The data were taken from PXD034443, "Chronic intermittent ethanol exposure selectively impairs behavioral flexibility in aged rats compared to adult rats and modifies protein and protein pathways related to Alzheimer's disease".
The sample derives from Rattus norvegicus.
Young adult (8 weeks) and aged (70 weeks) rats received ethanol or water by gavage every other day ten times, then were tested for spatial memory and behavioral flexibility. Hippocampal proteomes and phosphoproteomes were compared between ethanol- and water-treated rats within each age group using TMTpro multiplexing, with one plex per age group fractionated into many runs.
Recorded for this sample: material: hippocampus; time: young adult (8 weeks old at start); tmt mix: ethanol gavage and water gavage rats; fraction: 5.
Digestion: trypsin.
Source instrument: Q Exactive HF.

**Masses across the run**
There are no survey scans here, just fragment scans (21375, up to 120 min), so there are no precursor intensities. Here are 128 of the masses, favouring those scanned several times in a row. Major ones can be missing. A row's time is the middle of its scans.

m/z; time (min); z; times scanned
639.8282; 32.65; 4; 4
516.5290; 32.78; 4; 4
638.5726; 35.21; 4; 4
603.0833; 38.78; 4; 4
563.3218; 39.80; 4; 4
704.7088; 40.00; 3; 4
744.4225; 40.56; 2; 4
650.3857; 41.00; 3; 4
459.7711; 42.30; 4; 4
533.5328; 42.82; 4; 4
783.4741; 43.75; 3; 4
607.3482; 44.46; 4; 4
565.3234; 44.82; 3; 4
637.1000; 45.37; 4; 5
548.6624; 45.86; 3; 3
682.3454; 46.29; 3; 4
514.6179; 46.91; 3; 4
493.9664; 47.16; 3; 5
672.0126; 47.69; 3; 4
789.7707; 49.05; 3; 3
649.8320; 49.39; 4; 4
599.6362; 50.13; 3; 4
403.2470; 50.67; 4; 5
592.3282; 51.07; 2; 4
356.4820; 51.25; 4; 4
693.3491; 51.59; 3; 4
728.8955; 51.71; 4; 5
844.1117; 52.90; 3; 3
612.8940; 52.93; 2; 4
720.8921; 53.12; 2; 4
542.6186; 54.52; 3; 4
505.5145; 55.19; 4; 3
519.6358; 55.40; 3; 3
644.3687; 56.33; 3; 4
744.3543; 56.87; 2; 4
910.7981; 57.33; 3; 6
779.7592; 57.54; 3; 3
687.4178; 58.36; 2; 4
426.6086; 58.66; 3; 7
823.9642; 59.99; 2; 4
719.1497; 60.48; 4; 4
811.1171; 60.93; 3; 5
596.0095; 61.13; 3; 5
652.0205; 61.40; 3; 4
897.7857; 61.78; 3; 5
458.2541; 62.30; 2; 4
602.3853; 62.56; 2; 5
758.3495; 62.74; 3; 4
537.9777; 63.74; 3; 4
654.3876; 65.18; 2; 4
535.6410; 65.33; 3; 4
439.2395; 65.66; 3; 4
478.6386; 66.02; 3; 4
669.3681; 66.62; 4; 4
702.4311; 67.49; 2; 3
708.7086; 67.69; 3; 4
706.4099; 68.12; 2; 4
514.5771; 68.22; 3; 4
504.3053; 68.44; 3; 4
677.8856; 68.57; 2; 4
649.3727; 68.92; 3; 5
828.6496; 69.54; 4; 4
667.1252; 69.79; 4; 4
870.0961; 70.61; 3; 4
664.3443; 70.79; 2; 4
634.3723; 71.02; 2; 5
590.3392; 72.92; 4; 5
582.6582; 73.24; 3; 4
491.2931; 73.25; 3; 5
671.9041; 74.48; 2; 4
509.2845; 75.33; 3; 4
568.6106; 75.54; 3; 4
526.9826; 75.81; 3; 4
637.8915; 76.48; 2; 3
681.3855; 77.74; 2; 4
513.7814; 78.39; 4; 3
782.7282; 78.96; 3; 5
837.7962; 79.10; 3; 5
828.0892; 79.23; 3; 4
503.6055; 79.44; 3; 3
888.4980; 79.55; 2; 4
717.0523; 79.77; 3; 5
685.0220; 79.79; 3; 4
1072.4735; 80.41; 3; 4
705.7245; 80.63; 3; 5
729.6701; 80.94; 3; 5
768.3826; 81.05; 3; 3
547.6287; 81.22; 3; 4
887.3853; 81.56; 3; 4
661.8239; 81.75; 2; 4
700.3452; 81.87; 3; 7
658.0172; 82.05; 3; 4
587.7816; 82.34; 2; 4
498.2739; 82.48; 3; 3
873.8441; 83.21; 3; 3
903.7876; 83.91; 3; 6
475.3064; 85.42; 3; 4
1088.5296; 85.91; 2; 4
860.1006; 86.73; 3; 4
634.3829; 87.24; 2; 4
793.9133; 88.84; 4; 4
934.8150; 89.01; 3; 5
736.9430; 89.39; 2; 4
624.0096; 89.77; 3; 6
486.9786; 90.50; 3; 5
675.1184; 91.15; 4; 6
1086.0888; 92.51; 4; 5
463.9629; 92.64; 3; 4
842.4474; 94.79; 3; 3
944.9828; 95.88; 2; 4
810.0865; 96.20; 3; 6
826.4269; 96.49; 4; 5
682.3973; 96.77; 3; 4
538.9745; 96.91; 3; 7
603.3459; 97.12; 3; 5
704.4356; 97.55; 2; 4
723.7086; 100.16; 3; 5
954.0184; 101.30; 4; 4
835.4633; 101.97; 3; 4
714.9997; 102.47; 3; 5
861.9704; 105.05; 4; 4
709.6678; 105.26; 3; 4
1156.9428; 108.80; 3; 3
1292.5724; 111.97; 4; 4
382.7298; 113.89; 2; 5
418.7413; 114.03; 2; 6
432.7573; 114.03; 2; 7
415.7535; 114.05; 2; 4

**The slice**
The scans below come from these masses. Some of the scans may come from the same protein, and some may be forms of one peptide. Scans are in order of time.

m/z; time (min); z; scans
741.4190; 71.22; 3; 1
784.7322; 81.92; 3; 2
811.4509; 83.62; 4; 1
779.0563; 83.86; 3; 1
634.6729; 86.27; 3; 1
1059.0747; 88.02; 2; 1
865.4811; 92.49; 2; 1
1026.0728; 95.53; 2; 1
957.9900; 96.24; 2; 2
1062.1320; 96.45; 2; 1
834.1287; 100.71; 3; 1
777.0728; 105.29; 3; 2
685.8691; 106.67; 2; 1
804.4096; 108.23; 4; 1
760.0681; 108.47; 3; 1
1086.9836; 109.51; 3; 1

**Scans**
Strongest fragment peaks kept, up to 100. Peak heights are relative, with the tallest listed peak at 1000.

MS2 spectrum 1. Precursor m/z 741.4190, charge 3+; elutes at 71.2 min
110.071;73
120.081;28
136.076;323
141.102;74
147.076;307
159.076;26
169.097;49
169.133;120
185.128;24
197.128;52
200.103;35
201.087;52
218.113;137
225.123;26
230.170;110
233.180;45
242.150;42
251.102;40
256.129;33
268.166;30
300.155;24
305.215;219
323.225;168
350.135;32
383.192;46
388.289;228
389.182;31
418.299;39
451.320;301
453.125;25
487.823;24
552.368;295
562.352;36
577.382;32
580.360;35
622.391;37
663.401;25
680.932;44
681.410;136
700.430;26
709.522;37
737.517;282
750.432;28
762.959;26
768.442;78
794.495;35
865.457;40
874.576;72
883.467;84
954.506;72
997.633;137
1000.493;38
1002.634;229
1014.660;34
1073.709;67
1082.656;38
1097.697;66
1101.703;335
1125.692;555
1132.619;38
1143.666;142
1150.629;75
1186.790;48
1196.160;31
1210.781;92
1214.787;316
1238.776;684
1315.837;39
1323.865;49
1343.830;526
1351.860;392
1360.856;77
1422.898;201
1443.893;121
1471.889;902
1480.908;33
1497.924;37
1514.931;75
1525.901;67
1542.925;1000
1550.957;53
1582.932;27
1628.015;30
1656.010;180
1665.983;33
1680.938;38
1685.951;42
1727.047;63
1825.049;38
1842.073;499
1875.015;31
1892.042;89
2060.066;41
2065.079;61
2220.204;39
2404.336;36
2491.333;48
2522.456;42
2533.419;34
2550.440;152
Rank 1: [TMTpro]-K[TMTpro]HQVLEQALADYAQ
How sure: confident, 99%
Peak labels: imm H = 110.071, imm Y = 136.076, y1 = 147.076, int(AL) = 185.128, y2-H2O = 200.103, y2-NH3 = 201.087, y2 = 218.113, int(LAD) = 300.155, whole tag = 305.215, int(ADY) = 350.135, a1 = 709.522, b1 = 737.517, b8-H2O++ = 762.959, b2 = 874.576, b3 = 1002.634, a4 = 1073.709, b4 = 1101.703, a5 = 1186.790, b5 = 1214.787, a6 = 1315.837, b6 = 1343.830, a7 = 1443.893, b7 = 1471.889, a8 = 1514.931, b8-NH3 = 1525.901, b8 = 1542.925, a9 = 1628.015, b9 = 1656.010, b10 = 1727.047, b11-NH3 = 1825.049, b11 = 1842.073

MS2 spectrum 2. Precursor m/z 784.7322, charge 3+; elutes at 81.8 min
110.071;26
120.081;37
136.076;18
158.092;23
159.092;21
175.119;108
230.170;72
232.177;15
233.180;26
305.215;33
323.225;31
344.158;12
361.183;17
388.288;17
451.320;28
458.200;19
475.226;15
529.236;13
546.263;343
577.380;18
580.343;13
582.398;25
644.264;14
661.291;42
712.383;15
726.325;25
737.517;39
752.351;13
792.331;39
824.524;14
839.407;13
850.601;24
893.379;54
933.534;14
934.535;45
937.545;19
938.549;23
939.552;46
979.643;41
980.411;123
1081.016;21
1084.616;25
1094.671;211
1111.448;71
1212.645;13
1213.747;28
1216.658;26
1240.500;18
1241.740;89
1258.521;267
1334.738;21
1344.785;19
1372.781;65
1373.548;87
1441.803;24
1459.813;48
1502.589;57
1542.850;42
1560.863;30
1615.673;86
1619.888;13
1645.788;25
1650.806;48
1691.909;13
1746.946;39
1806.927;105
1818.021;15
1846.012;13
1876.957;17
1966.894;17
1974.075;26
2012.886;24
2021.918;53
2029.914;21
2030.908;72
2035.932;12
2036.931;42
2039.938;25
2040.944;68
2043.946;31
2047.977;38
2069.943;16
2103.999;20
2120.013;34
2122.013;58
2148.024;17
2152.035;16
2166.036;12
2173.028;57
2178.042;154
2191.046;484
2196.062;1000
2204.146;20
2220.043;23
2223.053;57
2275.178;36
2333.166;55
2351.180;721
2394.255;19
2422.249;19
Rank 1: [TMTpro]-K[TMTpro]LEDFMSTMDANGER
How sure: confident, 99%
Peak labels: imm F = 120.081, y1-NH3 = 158.092, y1 = 175.119, whole tag = 305.215, y3-NH3 = 344.158, y3 = 361.183, y4-NH3 = 458.200, y4 = 475.226, y5-NH3 = 529.236, y5 = 546.263, y6-NH3 = 644.264, y6 = 661.291, b1 = 737.517, y7 = 792.331, b2 = 850.601, y8 = 893.379, b3 = 979.643, y9 = 980.411, b14-NH3++ = 1081.016, b4 = 1094.671, y10 = 1111.448, a5 = 1213.747, y11-H2O = 1240.500, b5 = 1241.740, y11 = 1258.521, a6 = 1344.785, b6 = 1372.781, y12 = 1373.548, b7-H2O = 1441.803, b7 = 1459.813, y13 = 1502.589, b8-H2O = 1542.850, b8 = 1560.863, y14 = 1615.673, b9 = 1691.909, b10 = 1806.927

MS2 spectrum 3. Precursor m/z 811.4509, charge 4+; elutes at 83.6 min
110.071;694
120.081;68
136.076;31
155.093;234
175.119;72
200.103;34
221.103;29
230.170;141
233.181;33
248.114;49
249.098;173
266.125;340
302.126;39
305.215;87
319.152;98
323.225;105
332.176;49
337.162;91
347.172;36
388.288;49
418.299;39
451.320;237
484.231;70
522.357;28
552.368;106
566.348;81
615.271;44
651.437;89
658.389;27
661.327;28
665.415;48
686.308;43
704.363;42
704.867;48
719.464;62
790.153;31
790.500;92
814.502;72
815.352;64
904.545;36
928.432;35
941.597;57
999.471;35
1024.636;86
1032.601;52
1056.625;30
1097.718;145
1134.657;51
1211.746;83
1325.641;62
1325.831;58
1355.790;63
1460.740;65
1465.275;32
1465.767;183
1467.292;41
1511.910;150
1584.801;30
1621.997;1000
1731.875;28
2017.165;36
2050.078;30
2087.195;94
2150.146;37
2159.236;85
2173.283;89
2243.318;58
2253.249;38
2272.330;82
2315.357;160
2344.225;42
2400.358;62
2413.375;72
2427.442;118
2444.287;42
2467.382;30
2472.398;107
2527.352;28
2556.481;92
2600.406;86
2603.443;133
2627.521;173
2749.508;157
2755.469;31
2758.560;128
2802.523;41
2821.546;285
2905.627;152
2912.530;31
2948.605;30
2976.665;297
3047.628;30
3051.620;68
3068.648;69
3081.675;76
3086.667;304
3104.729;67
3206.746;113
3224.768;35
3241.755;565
Rank 1: HQAFMAELAANK[TMTpro]DWLDK[TMTpro]VDK[TMTpro]
How sure: confident, 99%
Peak labels: imm H = 110.071, imm F = 120.081, b2-H2O = 248.114, b2-NH3 = 249.098, b2 = 266.125, whole tag = 305.215, b3-H2O = 319.152, b3 = 337.162, int(QAF) = 347.172, y1 = 451.320, b4 = 484.231, y2 = 566.348, b5 = 615.271, y3 = 665.415, b6 = 686.308, b7 = 815.352, b8 = 928.432, b9 = 999.471, y4 = 1097.718, y6 = 1325.831, y7 = 1511.910, b13 = 1731.875, y10 = 2173.283, y12 = 2315.357

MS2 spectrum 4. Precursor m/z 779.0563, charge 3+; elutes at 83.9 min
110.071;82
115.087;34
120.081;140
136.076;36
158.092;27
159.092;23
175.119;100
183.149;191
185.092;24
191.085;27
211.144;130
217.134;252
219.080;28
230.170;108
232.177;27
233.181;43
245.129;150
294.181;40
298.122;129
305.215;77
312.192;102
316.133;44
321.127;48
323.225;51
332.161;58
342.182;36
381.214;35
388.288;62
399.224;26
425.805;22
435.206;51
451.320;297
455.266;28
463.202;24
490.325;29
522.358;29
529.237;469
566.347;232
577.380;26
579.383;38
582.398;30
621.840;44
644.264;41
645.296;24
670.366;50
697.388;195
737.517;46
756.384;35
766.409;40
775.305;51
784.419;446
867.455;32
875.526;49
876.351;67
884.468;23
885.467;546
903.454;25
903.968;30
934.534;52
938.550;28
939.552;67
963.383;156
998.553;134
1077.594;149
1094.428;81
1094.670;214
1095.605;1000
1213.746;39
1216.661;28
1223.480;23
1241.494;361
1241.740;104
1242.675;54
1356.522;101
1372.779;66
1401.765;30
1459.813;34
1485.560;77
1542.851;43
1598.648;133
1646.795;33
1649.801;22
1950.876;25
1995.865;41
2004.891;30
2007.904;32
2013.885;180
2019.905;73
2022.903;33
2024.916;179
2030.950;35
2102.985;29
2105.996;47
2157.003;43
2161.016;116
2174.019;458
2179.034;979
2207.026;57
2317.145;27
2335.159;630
Against scan 2, the neutral mass is about 17.03 Da lighter. Shared peaks include that scan's b1, b4, b5, b6, b7 and y1. Moved by the same mass: that scan's y5 to 529.237, y6 to 644.264, y7 to 775.305, y8 to 876.351, y9 to 963.383.
Rank 1: [TMTpro]-K[TMTpro]LEDFMSTMDAN[Ammonia-loss]GER
How sure: likely, 70%
Peak labels: imm F = 120.081, y1-NH3 = 158.092, y1 = 175.119, whole tag = 305.215, b2++ = 425.805, b3++ = 490.325, y5 = 529.237, y6 = 644.264, b1 = 737.517, y7 = 775.305, y8 = 876.351, b10++ = 903.968, y9 = 963.383, y10 = 1094.428, b4 = 1094.670, a5 = 1213.746, y11-H2O = 1223.480, y11 = 1241.494, b5 = 1241.740, y12 = 1356.522, b6 = 1372.779, b7 = 1459.813, y13 = 1485.560, b8-H2O = 1542.851, y14 = 1598.648, p = 2335.159

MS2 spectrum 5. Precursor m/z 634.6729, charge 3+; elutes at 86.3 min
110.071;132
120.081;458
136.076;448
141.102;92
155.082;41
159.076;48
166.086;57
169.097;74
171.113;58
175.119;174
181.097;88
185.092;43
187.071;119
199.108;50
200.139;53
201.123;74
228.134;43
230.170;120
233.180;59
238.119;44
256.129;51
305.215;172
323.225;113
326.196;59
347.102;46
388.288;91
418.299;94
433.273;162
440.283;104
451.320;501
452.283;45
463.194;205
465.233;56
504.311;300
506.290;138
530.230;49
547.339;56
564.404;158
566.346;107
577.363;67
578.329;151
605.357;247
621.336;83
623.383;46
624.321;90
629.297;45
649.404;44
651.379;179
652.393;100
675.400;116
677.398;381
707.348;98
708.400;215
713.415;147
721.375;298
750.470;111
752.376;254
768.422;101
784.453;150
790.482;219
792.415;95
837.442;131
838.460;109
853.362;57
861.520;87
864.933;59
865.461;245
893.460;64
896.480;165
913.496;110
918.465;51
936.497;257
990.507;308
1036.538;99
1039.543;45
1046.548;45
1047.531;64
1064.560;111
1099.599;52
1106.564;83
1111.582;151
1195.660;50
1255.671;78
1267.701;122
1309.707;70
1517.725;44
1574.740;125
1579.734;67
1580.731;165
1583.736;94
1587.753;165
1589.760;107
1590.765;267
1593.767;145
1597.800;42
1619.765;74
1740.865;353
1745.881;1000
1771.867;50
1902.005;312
Rank 1: [TMTpro]-QAFGEQALMRPTTF with an M+1 precursor
How sure: probable, 90%
Peak labels: imm F = 120.081, y1 = 166.086, whole tag = 305.215, b1 = 433.273, y4 = 465.233, b2 = 504.311, y5 = 621.336, a3 = 623.383, b3 = 651.379, b4 = 708.400, y6 = 752.376, b5 = 837.442, y7 = 865.461, y8 = 936.497, b7 = 1036.538, y9-H2O = 1046.548, y9-NH3 = 1047.531, y9 = 1064.560

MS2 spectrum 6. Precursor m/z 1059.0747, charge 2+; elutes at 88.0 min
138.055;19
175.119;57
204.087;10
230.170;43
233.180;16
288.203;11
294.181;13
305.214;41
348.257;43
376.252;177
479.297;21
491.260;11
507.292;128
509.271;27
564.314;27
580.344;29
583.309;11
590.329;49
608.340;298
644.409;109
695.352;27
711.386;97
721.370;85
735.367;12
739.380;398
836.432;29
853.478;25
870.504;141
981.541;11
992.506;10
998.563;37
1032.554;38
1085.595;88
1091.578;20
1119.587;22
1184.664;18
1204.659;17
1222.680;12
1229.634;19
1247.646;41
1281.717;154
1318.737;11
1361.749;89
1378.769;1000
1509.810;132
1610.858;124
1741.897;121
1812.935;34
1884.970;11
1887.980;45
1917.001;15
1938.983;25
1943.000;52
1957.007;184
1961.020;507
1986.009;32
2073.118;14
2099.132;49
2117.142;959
Rank 1: [TMTpro]-AMTMPPVSQPEGSIVLR
How sure: confident, 99%
Peak labels: y1 = 175.119, y2 = 288.203, int(PPV) = 294.181, whole tag = 305.214, a1 = 348.257, b1 = 376.252, a2 = 479.297, b2 = 507.292, int(PPVSQ) = 509.271, a3 = 580.344, int(PEGSIV) = 583.309, b3-H2O = 590.329, b3 = 608.340, y6 = 644.409, a4 = 711.386, b4-H2O = 721.370, b4 = 739.380, b5 = 836.432, y8-NH3 = 853.478, y8 = 870.504, y9-NH3 = 981.541, y9 = 998.563, b7 = 1032.554, y10 = 1085.595, b8 = 1119.587, y11 = 1184.664, b9-H2O = 1229.634, b9 = 1247.646, y12 = 1281.717, y13-NH3 = 1361.749, y13 = 1378.769, y14 = 1509.810, y15 = 1610.858, y16 = 1741.897, b15-NH3 = 1812.935, p = 2117.142

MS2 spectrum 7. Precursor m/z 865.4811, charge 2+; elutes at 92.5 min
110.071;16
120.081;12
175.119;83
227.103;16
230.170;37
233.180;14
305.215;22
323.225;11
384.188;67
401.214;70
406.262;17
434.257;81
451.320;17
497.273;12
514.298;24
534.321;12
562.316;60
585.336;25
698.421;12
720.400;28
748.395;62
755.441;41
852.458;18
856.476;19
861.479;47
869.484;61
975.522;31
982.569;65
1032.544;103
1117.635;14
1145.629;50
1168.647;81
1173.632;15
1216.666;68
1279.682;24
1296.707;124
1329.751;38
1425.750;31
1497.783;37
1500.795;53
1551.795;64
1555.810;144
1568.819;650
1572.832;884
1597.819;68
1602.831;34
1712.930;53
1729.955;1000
Rank 1: [TMTpro]-EQWLNGLALPER
How sure: confident, 99%
Peak labels: y1 = 175.119, whole tag = 305.215, y3-NH3 = 384.188, y3 = 401.214, a1 = 406.262, b1 = 434.257, y4-NH3 = 497.273, y4 = 514.298, a2 = 534.321, b2 = 562.316, y5 = 585.336, y6 = 698.421, a3 = 720.400, b3 = 748.395, y7 = 755.441, y8-NH3 = 852.458, p-H2O++ = 856.476, b4 = 861.479, y8 = 869.484, b5 = 975.522, y9 = 982.569, b6 = 1032.544, a7 = 1117.635, b7 = 1145.629, y10 = 1168.647, b8 = 1216.666, y11-NH3 = 1279.682, y11 = 1296.707, b9 = 1329.751, p = 1729.955

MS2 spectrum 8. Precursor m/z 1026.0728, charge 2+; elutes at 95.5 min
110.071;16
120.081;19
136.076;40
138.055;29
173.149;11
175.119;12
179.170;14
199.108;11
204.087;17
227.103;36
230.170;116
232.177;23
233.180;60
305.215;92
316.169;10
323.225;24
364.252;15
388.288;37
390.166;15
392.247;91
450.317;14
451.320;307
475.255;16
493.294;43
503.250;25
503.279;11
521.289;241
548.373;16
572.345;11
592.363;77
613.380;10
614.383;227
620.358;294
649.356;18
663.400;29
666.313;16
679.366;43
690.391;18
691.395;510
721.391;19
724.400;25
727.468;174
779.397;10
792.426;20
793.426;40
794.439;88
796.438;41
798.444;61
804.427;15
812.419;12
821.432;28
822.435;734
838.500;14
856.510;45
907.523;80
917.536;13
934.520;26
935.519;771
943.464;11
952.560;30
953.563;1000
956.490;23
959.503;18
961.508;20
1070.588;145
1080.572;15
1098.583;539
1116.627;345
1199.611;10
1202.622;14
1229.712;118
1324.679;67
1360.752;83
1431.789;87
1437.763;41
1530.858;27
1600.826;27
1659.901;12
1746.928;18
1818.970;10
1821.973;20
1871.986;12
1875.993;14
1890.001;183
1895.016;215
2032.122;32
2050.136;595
Rank 1: [TMTpro]-SEVAMLYPELYK[TMTpro]
How sure: confident, 99%
Peak labels: imm Y = 136.076, int(PE-CO) = 199.108, int(PE) = 227.103, whole tag = 305.215, int(AML) = 316.169, a1 = 364.252, int(YPE) = 390.166, b1 = 392.247, y1 = 451.320, a2 = 493.294, int(LYPE) = 503.250, b2-H2O = 503.279, b2 = 521.289, a3 = 592.363, y2 = 614.383, b3 = 620.358, a4 = 663.400, b4 = 691.395, y3 = 727.468, a5 = 794.439, b5-H2O = 804.427, b5 = 822.435, y4-H2O = 838.500, y4 = 856.510, a6 = 907.523, b6 = 935.519, y5 = 953.563, a7 = 1070.588, b7-H2O = 1080.572, b7 = 1098.583, y6 = 1116.627, y7 = 1229.712, b9 = 1324.679, y8 = 1360.752, y9 = 1431.789, b10 = 1437.763, y10 = 1530.858, b11 = 1600.826, y11 = 1659.901

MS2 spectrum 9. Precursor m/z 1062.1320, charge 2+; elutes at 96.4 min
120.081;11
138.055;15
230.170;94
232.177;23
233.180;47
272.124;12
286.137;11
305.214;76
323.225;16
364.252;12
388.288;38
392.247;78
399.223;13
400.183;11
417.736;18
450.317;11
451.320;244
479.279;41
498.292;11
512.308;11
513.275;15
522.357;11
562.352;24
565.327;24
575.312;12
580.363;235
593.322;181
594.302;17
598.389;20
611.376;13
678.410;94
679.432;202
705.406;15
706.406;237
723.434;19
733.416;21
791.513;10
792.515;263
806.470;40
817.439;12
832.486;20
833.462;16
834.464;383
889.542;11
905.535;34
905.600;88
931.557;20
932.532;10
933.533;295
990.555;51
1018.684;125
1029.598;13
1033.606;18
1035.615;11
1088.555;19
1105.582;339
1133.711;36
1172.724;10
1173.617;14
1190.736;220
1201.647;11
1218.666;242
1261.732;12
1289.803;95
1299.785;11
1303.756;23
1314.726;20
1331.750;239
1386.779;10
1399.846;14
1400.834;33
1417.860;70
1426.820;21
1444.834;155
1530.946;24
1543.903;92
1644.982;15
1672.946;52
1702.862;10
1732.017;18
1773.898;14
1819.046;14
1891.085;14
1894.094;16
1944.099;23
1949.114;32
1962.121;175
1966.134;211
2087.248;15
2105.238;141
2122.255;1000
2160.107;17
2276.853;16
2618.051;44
Rank 1: [TMTpro]-SSNIQVGDLILVEK[TMTpro]
How sure: confident, 99%
Peak labels: int(VGD) = 272.124, int(GDL) = 286.137, whole tag = 305.214, a1 = 364.252, b1 = 392.247, int(GDLI) = 399.223, int(QVGD) = 400.183, y1 = 451.320, b2 = 479.279, y2-H2O = 562.352, a3 = 565.327, b3-H2O = 575.312, y2 = 580.363, b3 = 593.322, a4 = 678.410, y3 = 679.432, b4 = 706.406, y4 = 792.515, a5 = 806.470, b5-NH3 = 817.439, b5 = 834.464, a6 = 905.535, y5 = 905.600, b6 = 933.533, b7 = 990.555, y6 = 1018.684, b8-NH3 = 1088.555, b8 = 1105.582, y7 = 1133.711, y8-H2O = 1172.724, y8 = 1190.736, b9-NH3 = 1201.647, b9 = 1218.666, y9 = 1289.803, a10 = 1303.756, b10-NH3 = 1314.726, b10 = 1331.750, y10-H2O = 1399.846, y10-NH3 = 1400.834, y10 = 1417.860, b11-H2O = 1426.820, b11 = 1444.834, y11 = 1530.946, b12 = 1543.903, y12 = 1644.982, b13 = 1672.946, y13 = 1732.017

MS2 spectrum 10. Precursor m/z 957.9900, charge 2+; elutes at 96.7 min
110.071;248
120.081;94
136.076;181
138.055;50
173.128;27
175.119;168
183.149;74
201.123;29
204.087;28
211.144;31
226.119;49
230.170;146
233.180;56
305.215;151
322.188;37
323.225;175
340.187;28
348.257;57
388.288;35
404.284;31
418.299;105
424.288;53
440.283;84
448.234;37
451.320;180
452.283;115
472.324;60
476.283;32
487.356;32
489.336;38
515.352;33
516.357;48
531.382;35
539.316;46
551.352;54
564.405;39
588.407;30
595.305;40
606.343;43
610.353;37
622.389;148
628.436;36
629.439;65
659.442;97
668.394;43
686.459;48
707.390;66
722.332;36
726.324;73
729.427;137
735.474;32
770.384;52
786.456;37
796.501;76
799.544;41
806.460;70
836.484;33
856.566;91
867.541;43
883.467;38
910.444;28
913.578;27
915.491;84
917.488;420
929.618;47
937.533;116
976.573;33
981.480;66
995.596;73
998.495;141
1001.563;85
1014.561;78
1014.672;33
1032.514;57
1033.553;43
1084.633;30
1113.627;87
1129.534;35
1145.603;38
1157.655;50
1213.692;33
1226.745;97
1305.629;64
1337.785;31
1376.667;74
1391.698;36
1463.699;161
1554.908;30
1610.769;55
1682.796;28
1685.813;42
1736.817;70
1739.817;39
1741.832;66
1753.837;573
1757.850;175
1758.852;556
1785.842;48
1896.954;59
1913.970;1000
Rank 1: [TMTpro]-FSAC[Carbamidomethyl]IDMGQELLAR
How sure: confident, 99%
Peak labels: imm F = 120.081, y1 = 175.119, whole tag = 305.215, a1 = 424.288, b1 = 452.283, y4 = 472.324, b2 = 539.316, b3 = 610.353, y6 = 729.427, b4 = 770.384, b5 = 883.467, y8 = 917.488, b6 = 998.495, y9 = 1032.514, b7 = 1129.534, y10 = 1145.603, y11 = 1305.629, y12 = 1376.667, y13 = 1463.699

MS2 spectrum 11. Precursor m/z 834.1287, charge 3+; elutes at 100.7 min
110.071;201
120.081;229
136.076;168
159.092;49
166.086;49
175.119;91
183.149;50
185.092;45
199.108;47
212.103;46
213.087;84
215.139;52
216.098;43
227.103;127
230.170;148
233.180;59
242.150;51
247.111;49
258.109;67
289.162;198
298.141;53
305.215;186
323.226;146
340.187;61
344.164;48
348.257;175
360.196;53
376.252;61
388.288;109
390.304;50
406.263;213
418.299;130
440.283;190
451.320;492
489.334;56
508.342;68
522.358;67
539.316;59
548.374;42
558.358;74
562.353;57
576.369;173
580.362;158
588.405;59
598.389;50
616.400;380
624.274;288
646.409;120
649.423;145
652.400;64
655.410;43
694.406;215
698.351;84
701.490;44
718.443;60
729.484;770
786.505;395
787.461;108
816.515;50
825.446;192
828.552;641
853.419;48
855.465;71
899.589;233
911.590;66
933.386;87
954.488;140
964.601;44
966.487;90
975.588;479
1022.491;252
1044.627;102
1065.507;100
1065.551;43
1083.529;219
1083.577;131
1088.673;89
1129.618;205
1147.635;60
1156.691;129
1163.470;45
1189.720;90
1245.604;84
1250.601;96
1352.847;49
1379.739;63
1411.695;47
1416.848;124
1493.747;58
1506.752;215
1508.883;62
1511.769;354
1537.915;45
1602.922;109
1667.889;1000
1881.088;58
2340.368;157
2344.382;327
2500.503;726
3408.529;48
Rank 1: [TMTpro]-TPIIVM[Oxidation]ITNIEEMNEK[TMTpro] with an M+1 precursor
How sure: confident, 99%
Peak labels: whole tag = 305.215, int(IVM[Oxidation]) = 360.196, b1 = 406.263, y1 = 451.320, y2-H2O = 562.353, y2 = 580.362, a3 = 588.405, b3-H2O = 598.389, b3 = 616.400, y3 = 694.406, a4 = 701.490, b4 = 729.484, y4 = 825.446, b5 = 828.552, b6-CH4SO = 911.590, y5 = 954.488, b6 = 975.588, y6 = 1083.529, b7 = 1088.673, b8 = 1189.720, b10-CH4SO = 1352.847, y9 = 1411.695, b10 = 1416.848

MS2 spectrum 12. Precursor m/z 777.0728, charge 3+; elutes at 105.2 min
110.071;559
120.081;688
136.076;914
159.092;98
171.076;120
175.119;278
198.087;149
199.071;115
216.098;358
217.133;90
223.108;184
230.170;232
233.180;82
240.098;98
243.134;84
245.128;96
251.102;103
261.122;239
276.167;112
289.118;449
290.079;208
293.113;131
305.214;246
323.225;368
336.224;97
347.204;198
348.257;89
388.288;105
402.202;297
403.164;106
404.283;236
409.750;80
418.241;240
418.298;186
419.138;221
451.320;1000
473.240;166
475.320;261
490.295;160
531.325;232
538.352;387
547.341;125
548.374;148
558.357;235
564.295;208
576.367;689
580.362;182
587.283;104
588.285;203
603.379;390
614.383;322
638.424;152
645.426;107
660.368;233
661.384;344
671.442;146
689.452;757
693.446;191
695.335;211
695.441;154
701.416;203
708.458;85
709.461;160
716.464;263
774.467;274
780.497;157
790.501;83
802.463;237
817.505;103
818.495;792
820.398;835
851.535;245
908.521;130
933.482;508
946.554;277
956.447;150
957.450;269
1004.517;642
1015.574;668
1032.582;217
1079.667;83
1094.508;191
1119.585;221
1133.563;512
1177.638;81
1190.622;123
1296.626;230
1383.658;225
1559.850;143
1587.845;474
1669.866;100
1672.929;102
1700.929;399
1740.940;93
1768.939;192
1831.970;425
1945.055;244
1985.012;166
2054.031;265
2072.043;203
Rank 1: [TMTpro]-VATLEQSYEALC[Carbamidomethyl]ELAATR
How sure: confident, 99%
Peak labels: imm Y = 136.076, y1 = 175.119, y2 = 276.167, whole tag = 305.214, y3 = 347.204, int(LC[Carbamidomethyl]E) = 403.164, b1 = 404.283, y4 = 418.241, b2 = 475.320, y5 = 531.325, a3 = 548.374, b3-H2O = 558.357, b3 = 576.367, y6 = 660.368, b4-H2O = 671.442, b4 = 689.452, a5 = 790.501, b5 = 818.495, y7 = 820.398, y8 = 933.482, b6 = 946.554, y9 = 1004.517, b7-H2O = 1015.574, y10 = 1133.563, y11 = 1296.626, y12 = 1383.658, b16 = 2054.031

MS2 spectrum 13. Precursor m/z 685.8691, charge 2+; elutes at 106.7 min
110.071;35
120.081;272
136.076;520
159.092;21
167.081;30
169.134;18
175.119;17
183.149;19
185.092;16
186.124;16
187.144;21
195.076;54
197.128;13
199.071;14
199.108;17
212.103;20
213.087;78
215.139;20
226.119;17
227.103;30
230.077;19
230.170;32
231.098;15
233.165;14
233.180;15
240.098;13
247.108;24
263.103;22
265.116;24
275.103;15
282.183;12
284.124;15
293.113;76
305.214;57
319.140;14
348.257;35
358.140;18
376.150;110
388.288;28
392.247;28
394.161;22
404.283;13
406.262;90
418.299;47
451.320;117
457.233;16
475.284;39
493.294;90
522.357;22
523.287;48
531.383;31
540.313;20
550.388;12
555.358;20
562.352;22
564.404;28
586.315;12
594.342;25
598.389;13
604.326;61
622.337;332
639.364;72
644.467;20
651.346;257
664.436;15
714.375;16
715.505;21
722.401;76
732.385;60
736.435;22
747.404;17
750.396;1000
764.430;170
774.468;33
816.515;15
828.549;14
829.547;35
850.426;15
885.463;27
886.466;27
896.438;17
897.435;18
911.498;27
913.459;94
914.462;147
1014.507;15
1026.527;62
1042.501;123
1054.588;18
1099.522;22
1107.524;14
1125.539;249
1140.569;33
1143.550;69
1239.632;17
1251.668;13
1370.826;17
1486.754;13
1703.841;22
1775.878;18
Rank 1: [TMTpro]-SMQLFDNVI
How sure: confident, 99%
Peak labels: imm F = 120.081, whole tag = 305.214, b1 = 392.247, b2 = 523.287, b3 = 651.346, a4 = 736.435, b4-NH3 = 747.404, b4 = 764.430, b5 = 911.498, b6 = 1026.527, b7 = 1140.569, b8 = 1239.632

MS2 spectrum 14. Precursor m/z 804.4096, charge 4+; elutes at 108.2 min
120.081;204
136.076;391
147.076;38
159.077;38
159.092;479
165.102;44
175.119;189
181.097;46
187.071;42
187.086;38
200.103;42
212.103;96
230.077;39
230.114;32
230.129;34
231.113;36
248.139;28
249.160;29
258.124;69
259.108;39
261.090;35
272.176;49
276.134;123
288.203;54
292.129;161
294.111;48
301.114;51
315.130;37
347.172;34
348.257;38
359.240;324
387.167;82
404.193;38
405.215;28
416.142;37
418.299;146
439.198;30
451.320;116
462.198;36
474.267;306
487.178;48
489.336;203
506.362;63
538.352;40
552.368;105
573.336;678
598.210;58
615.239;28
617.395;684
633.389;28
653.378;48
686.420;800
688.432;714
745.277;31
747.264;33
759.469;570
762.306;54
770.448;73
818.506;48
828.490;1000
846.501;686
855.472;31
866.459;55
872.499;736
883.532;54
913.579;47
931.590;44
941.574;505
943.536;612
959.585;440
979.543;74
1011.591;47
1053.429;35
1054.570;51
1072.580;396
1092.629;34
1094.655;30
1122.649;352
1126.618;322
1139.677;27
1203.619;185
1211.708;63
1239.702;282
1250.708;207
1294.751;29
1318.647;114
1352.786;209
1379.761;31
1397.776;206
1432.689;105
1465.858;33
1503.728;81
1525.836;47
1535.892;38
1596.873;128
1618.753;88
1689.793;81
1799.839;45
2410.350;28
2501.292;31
Rank 1: [TMTpro]-LAQAASLYQFQADANDMEAWLVDALR
How sure: confident, 99%
Peak labels: imm F = 120.081, imm Y = 136.076, int(AS) = 159.077, imm W = 159.092, y1 = 175.119, int(AD) = 187.071, int(AQ) = 200.103, int(AAS-H2O) = 212.103, int(ND) = 230.077, int(AAS) = 230.114, int(AW-CO) = 230.129, int(QF-CO) = 248.139, int(AW) = 258.124, int(ME) = 261.090, int(QF) = 276.134, y2 = 288.203, int(YQ) = 292.129, int(DAN) = 301.114, int(QAD) = 315.130, int(FQA) = 347.172, y3 = 359.240, int(EAW) = 387.167, int(QFQ) = 404.193, int(LYQ) = 405.215, int(DAND) = 416.142, b1 = 418.299, int(YQF) = 439.198, int(FQAD) = 462.198, y4 = 474.267, b2 = 489.336, y5 = 573.336, b3 = 617.395, y6 = 686.420, b4 = 688.432, b5 = 759.469, a6 = 818.506, b6-H2O = 828.490, b6 = 846.501, y7-NH3 = 855.472, y7 = 872.499, a7 = 931.590, b7-H2O = 941.574, y8 = 943.536, b7 = 959.585, y9-H2O = 1054.570, y9 = 1072.580, a8 = 1094.655, b8 = 1122.649, y10 = 1203.619, b9 = 1250.708, y11 = 1318.647, b10-H2O = 1379.761, b10 = 1397.776, y12 = 1432.689, y13 = 1503.728, b11 = 1525.836, b12 = 1596.873, y14 = 1618.753, y15 = 1689.793, y16-H2O = 1799.839

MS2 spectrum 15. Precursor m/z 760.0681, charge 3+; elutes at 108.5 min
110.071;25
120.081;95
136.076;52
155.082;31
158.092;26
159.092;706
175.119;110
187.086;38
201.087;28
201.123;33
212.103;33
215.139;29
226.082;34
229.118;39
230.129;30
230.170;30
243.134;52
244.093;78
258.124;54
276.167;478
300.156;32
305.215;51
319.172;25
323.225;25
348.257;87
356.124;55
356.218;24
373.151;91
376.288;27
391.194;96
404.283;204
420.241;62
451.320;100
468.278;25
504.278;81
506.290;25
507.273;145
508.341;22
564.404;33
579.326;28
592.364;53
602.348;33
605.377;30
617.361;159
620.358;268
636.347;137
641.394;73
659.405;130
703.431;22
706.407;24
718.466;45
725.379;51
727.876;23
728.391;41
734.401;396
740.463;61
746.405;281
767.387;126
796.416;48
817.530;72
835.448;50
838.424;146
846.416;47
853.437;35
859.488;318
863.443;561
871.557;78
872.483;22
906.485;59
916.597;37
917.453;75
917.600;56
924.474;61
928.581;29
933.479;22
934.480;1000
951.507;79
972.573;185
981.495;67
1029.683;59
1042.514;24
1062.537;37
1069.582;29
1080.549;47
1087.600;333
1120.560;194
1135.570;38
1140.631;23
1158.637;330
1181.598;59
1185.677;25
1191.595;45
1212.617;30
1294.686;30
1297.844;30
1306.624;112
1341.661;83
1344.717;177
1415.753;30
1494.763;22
Rank 1: [TMTpro]-DSLNEAWADLLELLDTR
How sure: confident, 99%
Peak labels: y1-NH3 = 158.092, imm W = 159.092, y1 = 175.119, int(EA) = 201.087, int(SL) = 201.123, int(LE-CO) = 215.139, int(NE-H2O) = 226.082, int(DL) = 229.118, int(AW-CO) = 230.129, int(LE) = 243.134, int(NE) = 244.093, int(AW) = 258.124, y2 = 276.167, int(ADL) = 300.156, whole tag = 305.215, int(LLE) = 356.218, int(WAD) = 373.151, y3 = 391.194, b1 = 420.241, y4 = 504.278, b2 = 507.273, a3 = 592.364, b3-H2O = 602.348, y5 = 617.361, b3 = 620.358, a4 = 706.407, y6-H2O = 728.391, b4 = 734.401, y6 = 746.405, a5 = 835.448, b5-NH3 = 846.416, y7 = 859.488, b5 = 863.443, a6 = 906.485, b6-NH3 = 917.453, b6 = 934.480, y8 = 972.573, y9-H2O = 1069.582, y9 = 1087.600, b7 = 1120.560, y10-H2O = 1140.631, y10 = 1158.637, b8 = 1191.595, b9 = 1306.624, y11 = 1344.717, y12 = 1415.753

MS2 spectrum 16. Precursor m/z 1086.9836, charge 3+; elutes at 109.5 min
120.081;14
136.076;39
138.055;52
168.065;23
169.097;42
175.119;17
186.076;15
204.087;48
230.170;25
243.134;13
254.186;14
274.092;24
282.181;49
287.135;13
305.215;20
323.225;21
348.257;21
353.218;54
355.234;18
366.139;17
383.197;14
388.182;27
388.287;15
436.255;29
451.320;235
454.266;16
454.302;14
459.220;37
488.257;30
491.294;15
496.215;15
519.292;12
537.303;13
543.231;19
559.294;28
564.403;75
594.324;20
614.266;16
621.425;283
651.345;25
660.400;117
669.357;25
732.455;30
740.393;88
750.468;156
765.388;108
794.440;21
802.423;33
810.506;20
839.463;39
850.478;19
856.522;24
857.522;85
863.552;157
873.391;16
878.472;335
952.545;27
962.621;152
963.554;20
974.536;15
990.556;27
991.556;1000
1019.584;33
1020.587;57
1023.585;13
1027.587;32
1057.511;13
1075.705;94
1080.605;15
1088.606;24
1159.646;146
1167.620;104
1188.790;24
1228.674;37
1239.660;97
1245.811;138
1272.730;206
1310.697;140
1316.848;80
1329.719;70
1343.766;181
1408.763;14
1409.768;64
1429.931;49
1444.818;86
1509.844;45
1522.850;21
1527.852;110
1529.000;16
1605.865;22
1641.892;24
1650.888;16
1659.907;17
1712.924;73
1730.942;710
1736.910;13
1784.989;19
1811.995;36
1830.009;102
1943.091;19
Rank 1: [TMTpro]-SMAGNIIPAIATTNAVIAGLIVLEGLK[TMTpro]
How sure: confident, 99%
Peak labels: int(PA) = 169.097, int(LE) = 243.134, int(IPA) = 282.181, int(TNA) = 287.135, whole tag = 305.215, int(PAIA) = 353.218, int(AVIA) = 355.234, int(ATTN) = 388.182, y1 = 451.320, int(PAIAT) = 454.266, y2 = 564.403, b3 = 594.324, y3 = 621.425, b4 = 651.345, y4-H2O = 732.455, y4 = 750.468, b5 = 765.388, a6 = 850.478, y5 = 863.552, b6 = 878.472, y6 = 962.621, b7-NH3 = 974.536, b7 = 991.556, y7 = 1075.705, b8 = 1088.606, b9 = 1159.646, y8 = 1188.790, y9 = 1245.811, b10 = 1272.730, y10 = 1316.848, b11 = 1343.766, y11 = 1429.931, b12 = 1444.818, b13-H2O = 1527.852, y12 = 1529.000, b14-H2O = 1641.892, b14 = 1659.907, b15-H2O = 1712.924, b15 = 1730.942, b16-H2O = 1811.995, b16 = 1830.009, b17 = 1943.091

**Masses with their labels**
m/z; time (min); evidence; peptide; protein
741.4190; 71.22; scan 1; [TMTpro]-K[TMTpro]HQVLEQALADYAQ; Sptbn2
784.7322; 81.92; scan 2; [TMTpro]-K[TMTpro]LEDFMSTMDANGER; Sptbn2
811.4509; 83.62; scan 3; HQAFMAELAANK[TMTpro]DWLDK[TMTpro]VDK[TMTpro]; Sptbn2
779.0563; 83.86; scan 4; [TMTpro]-K[TMTpro]LEDFMSTMDAN[Ammonia-loss]GER (uncertain); Sptbn2, if the peptide is right
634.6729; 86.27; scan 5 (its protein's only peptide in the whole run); [TMTpro]-QAFGEQALMRPTTF with an M+1 precursor; Rmc1 (rests on one peptide)
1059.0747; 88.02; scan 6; [TMTpro]-AMTMPPVSQPEGSIVLR; Sptbn2
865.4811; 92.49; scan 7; [TMTpro]-EQWLNGLALPER; Sptbn2
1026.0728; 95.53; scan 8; [TMTpro]-SEVAMLYPELYK[TMTpro]; Atp9a
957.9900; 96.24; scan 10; [TMTpro]-FSAC[Carbamidomethyl]IDMGQELLAR; Sptbn2
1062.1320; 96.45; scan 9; [TMTpro]-SSNIQVGDLILVEK[TMTpro]; Atp9a
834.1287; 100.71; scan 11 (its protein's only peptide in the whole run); [TMTpro]-TPIIVM[Oxidation]ITNIEEMNEK[TMTpro] with an M+1 precursor; Ptpn5 (rests on one peptide)
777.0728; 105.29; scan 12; [TMTpro]-VATLEQSYEALC[Carbamidomethyl]ELAATR; Sptbn2
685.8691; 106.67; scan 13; [TMTpro]-SMQLFDNVI; Kcnip2
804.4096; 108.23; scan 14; [TMTpro]-LAQAASLYQFQADANDMEAWLVDALR; Sptbn2
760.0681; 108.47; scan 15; [TMTpro]-DSLNEAWADLLELLDTR; Sptbn2
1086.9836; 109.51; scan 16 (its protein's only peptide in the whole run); [TMTpro]-SMAGNIIPAIATTNAVIAGLIVLEGLK[TMTpro]; Uba2 (rests on one peptide)

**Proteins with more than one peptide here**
- Scans 1, 2, 3, 6, 7, 10, 12, 14 and 15: 9 peptides of Spectrin beta chain, non-erythrocytic 2 (Sptbn2, Q9QWN8). These scans cover residues 616-633, 743-768, 872-883, 1213-1227, 1319-1338, 1629-1642, 1777-1793, 1963-1976 and 2352-2368 of its 2388 residues. Scan 4 may belong here too.
- Scans 8 and 9: 2 peptides of Phospholipid-transporting ATPase (Atp9a, A0A8I6GI47). These scans cover residues 210-223 and 958-969 of its 1105 residues.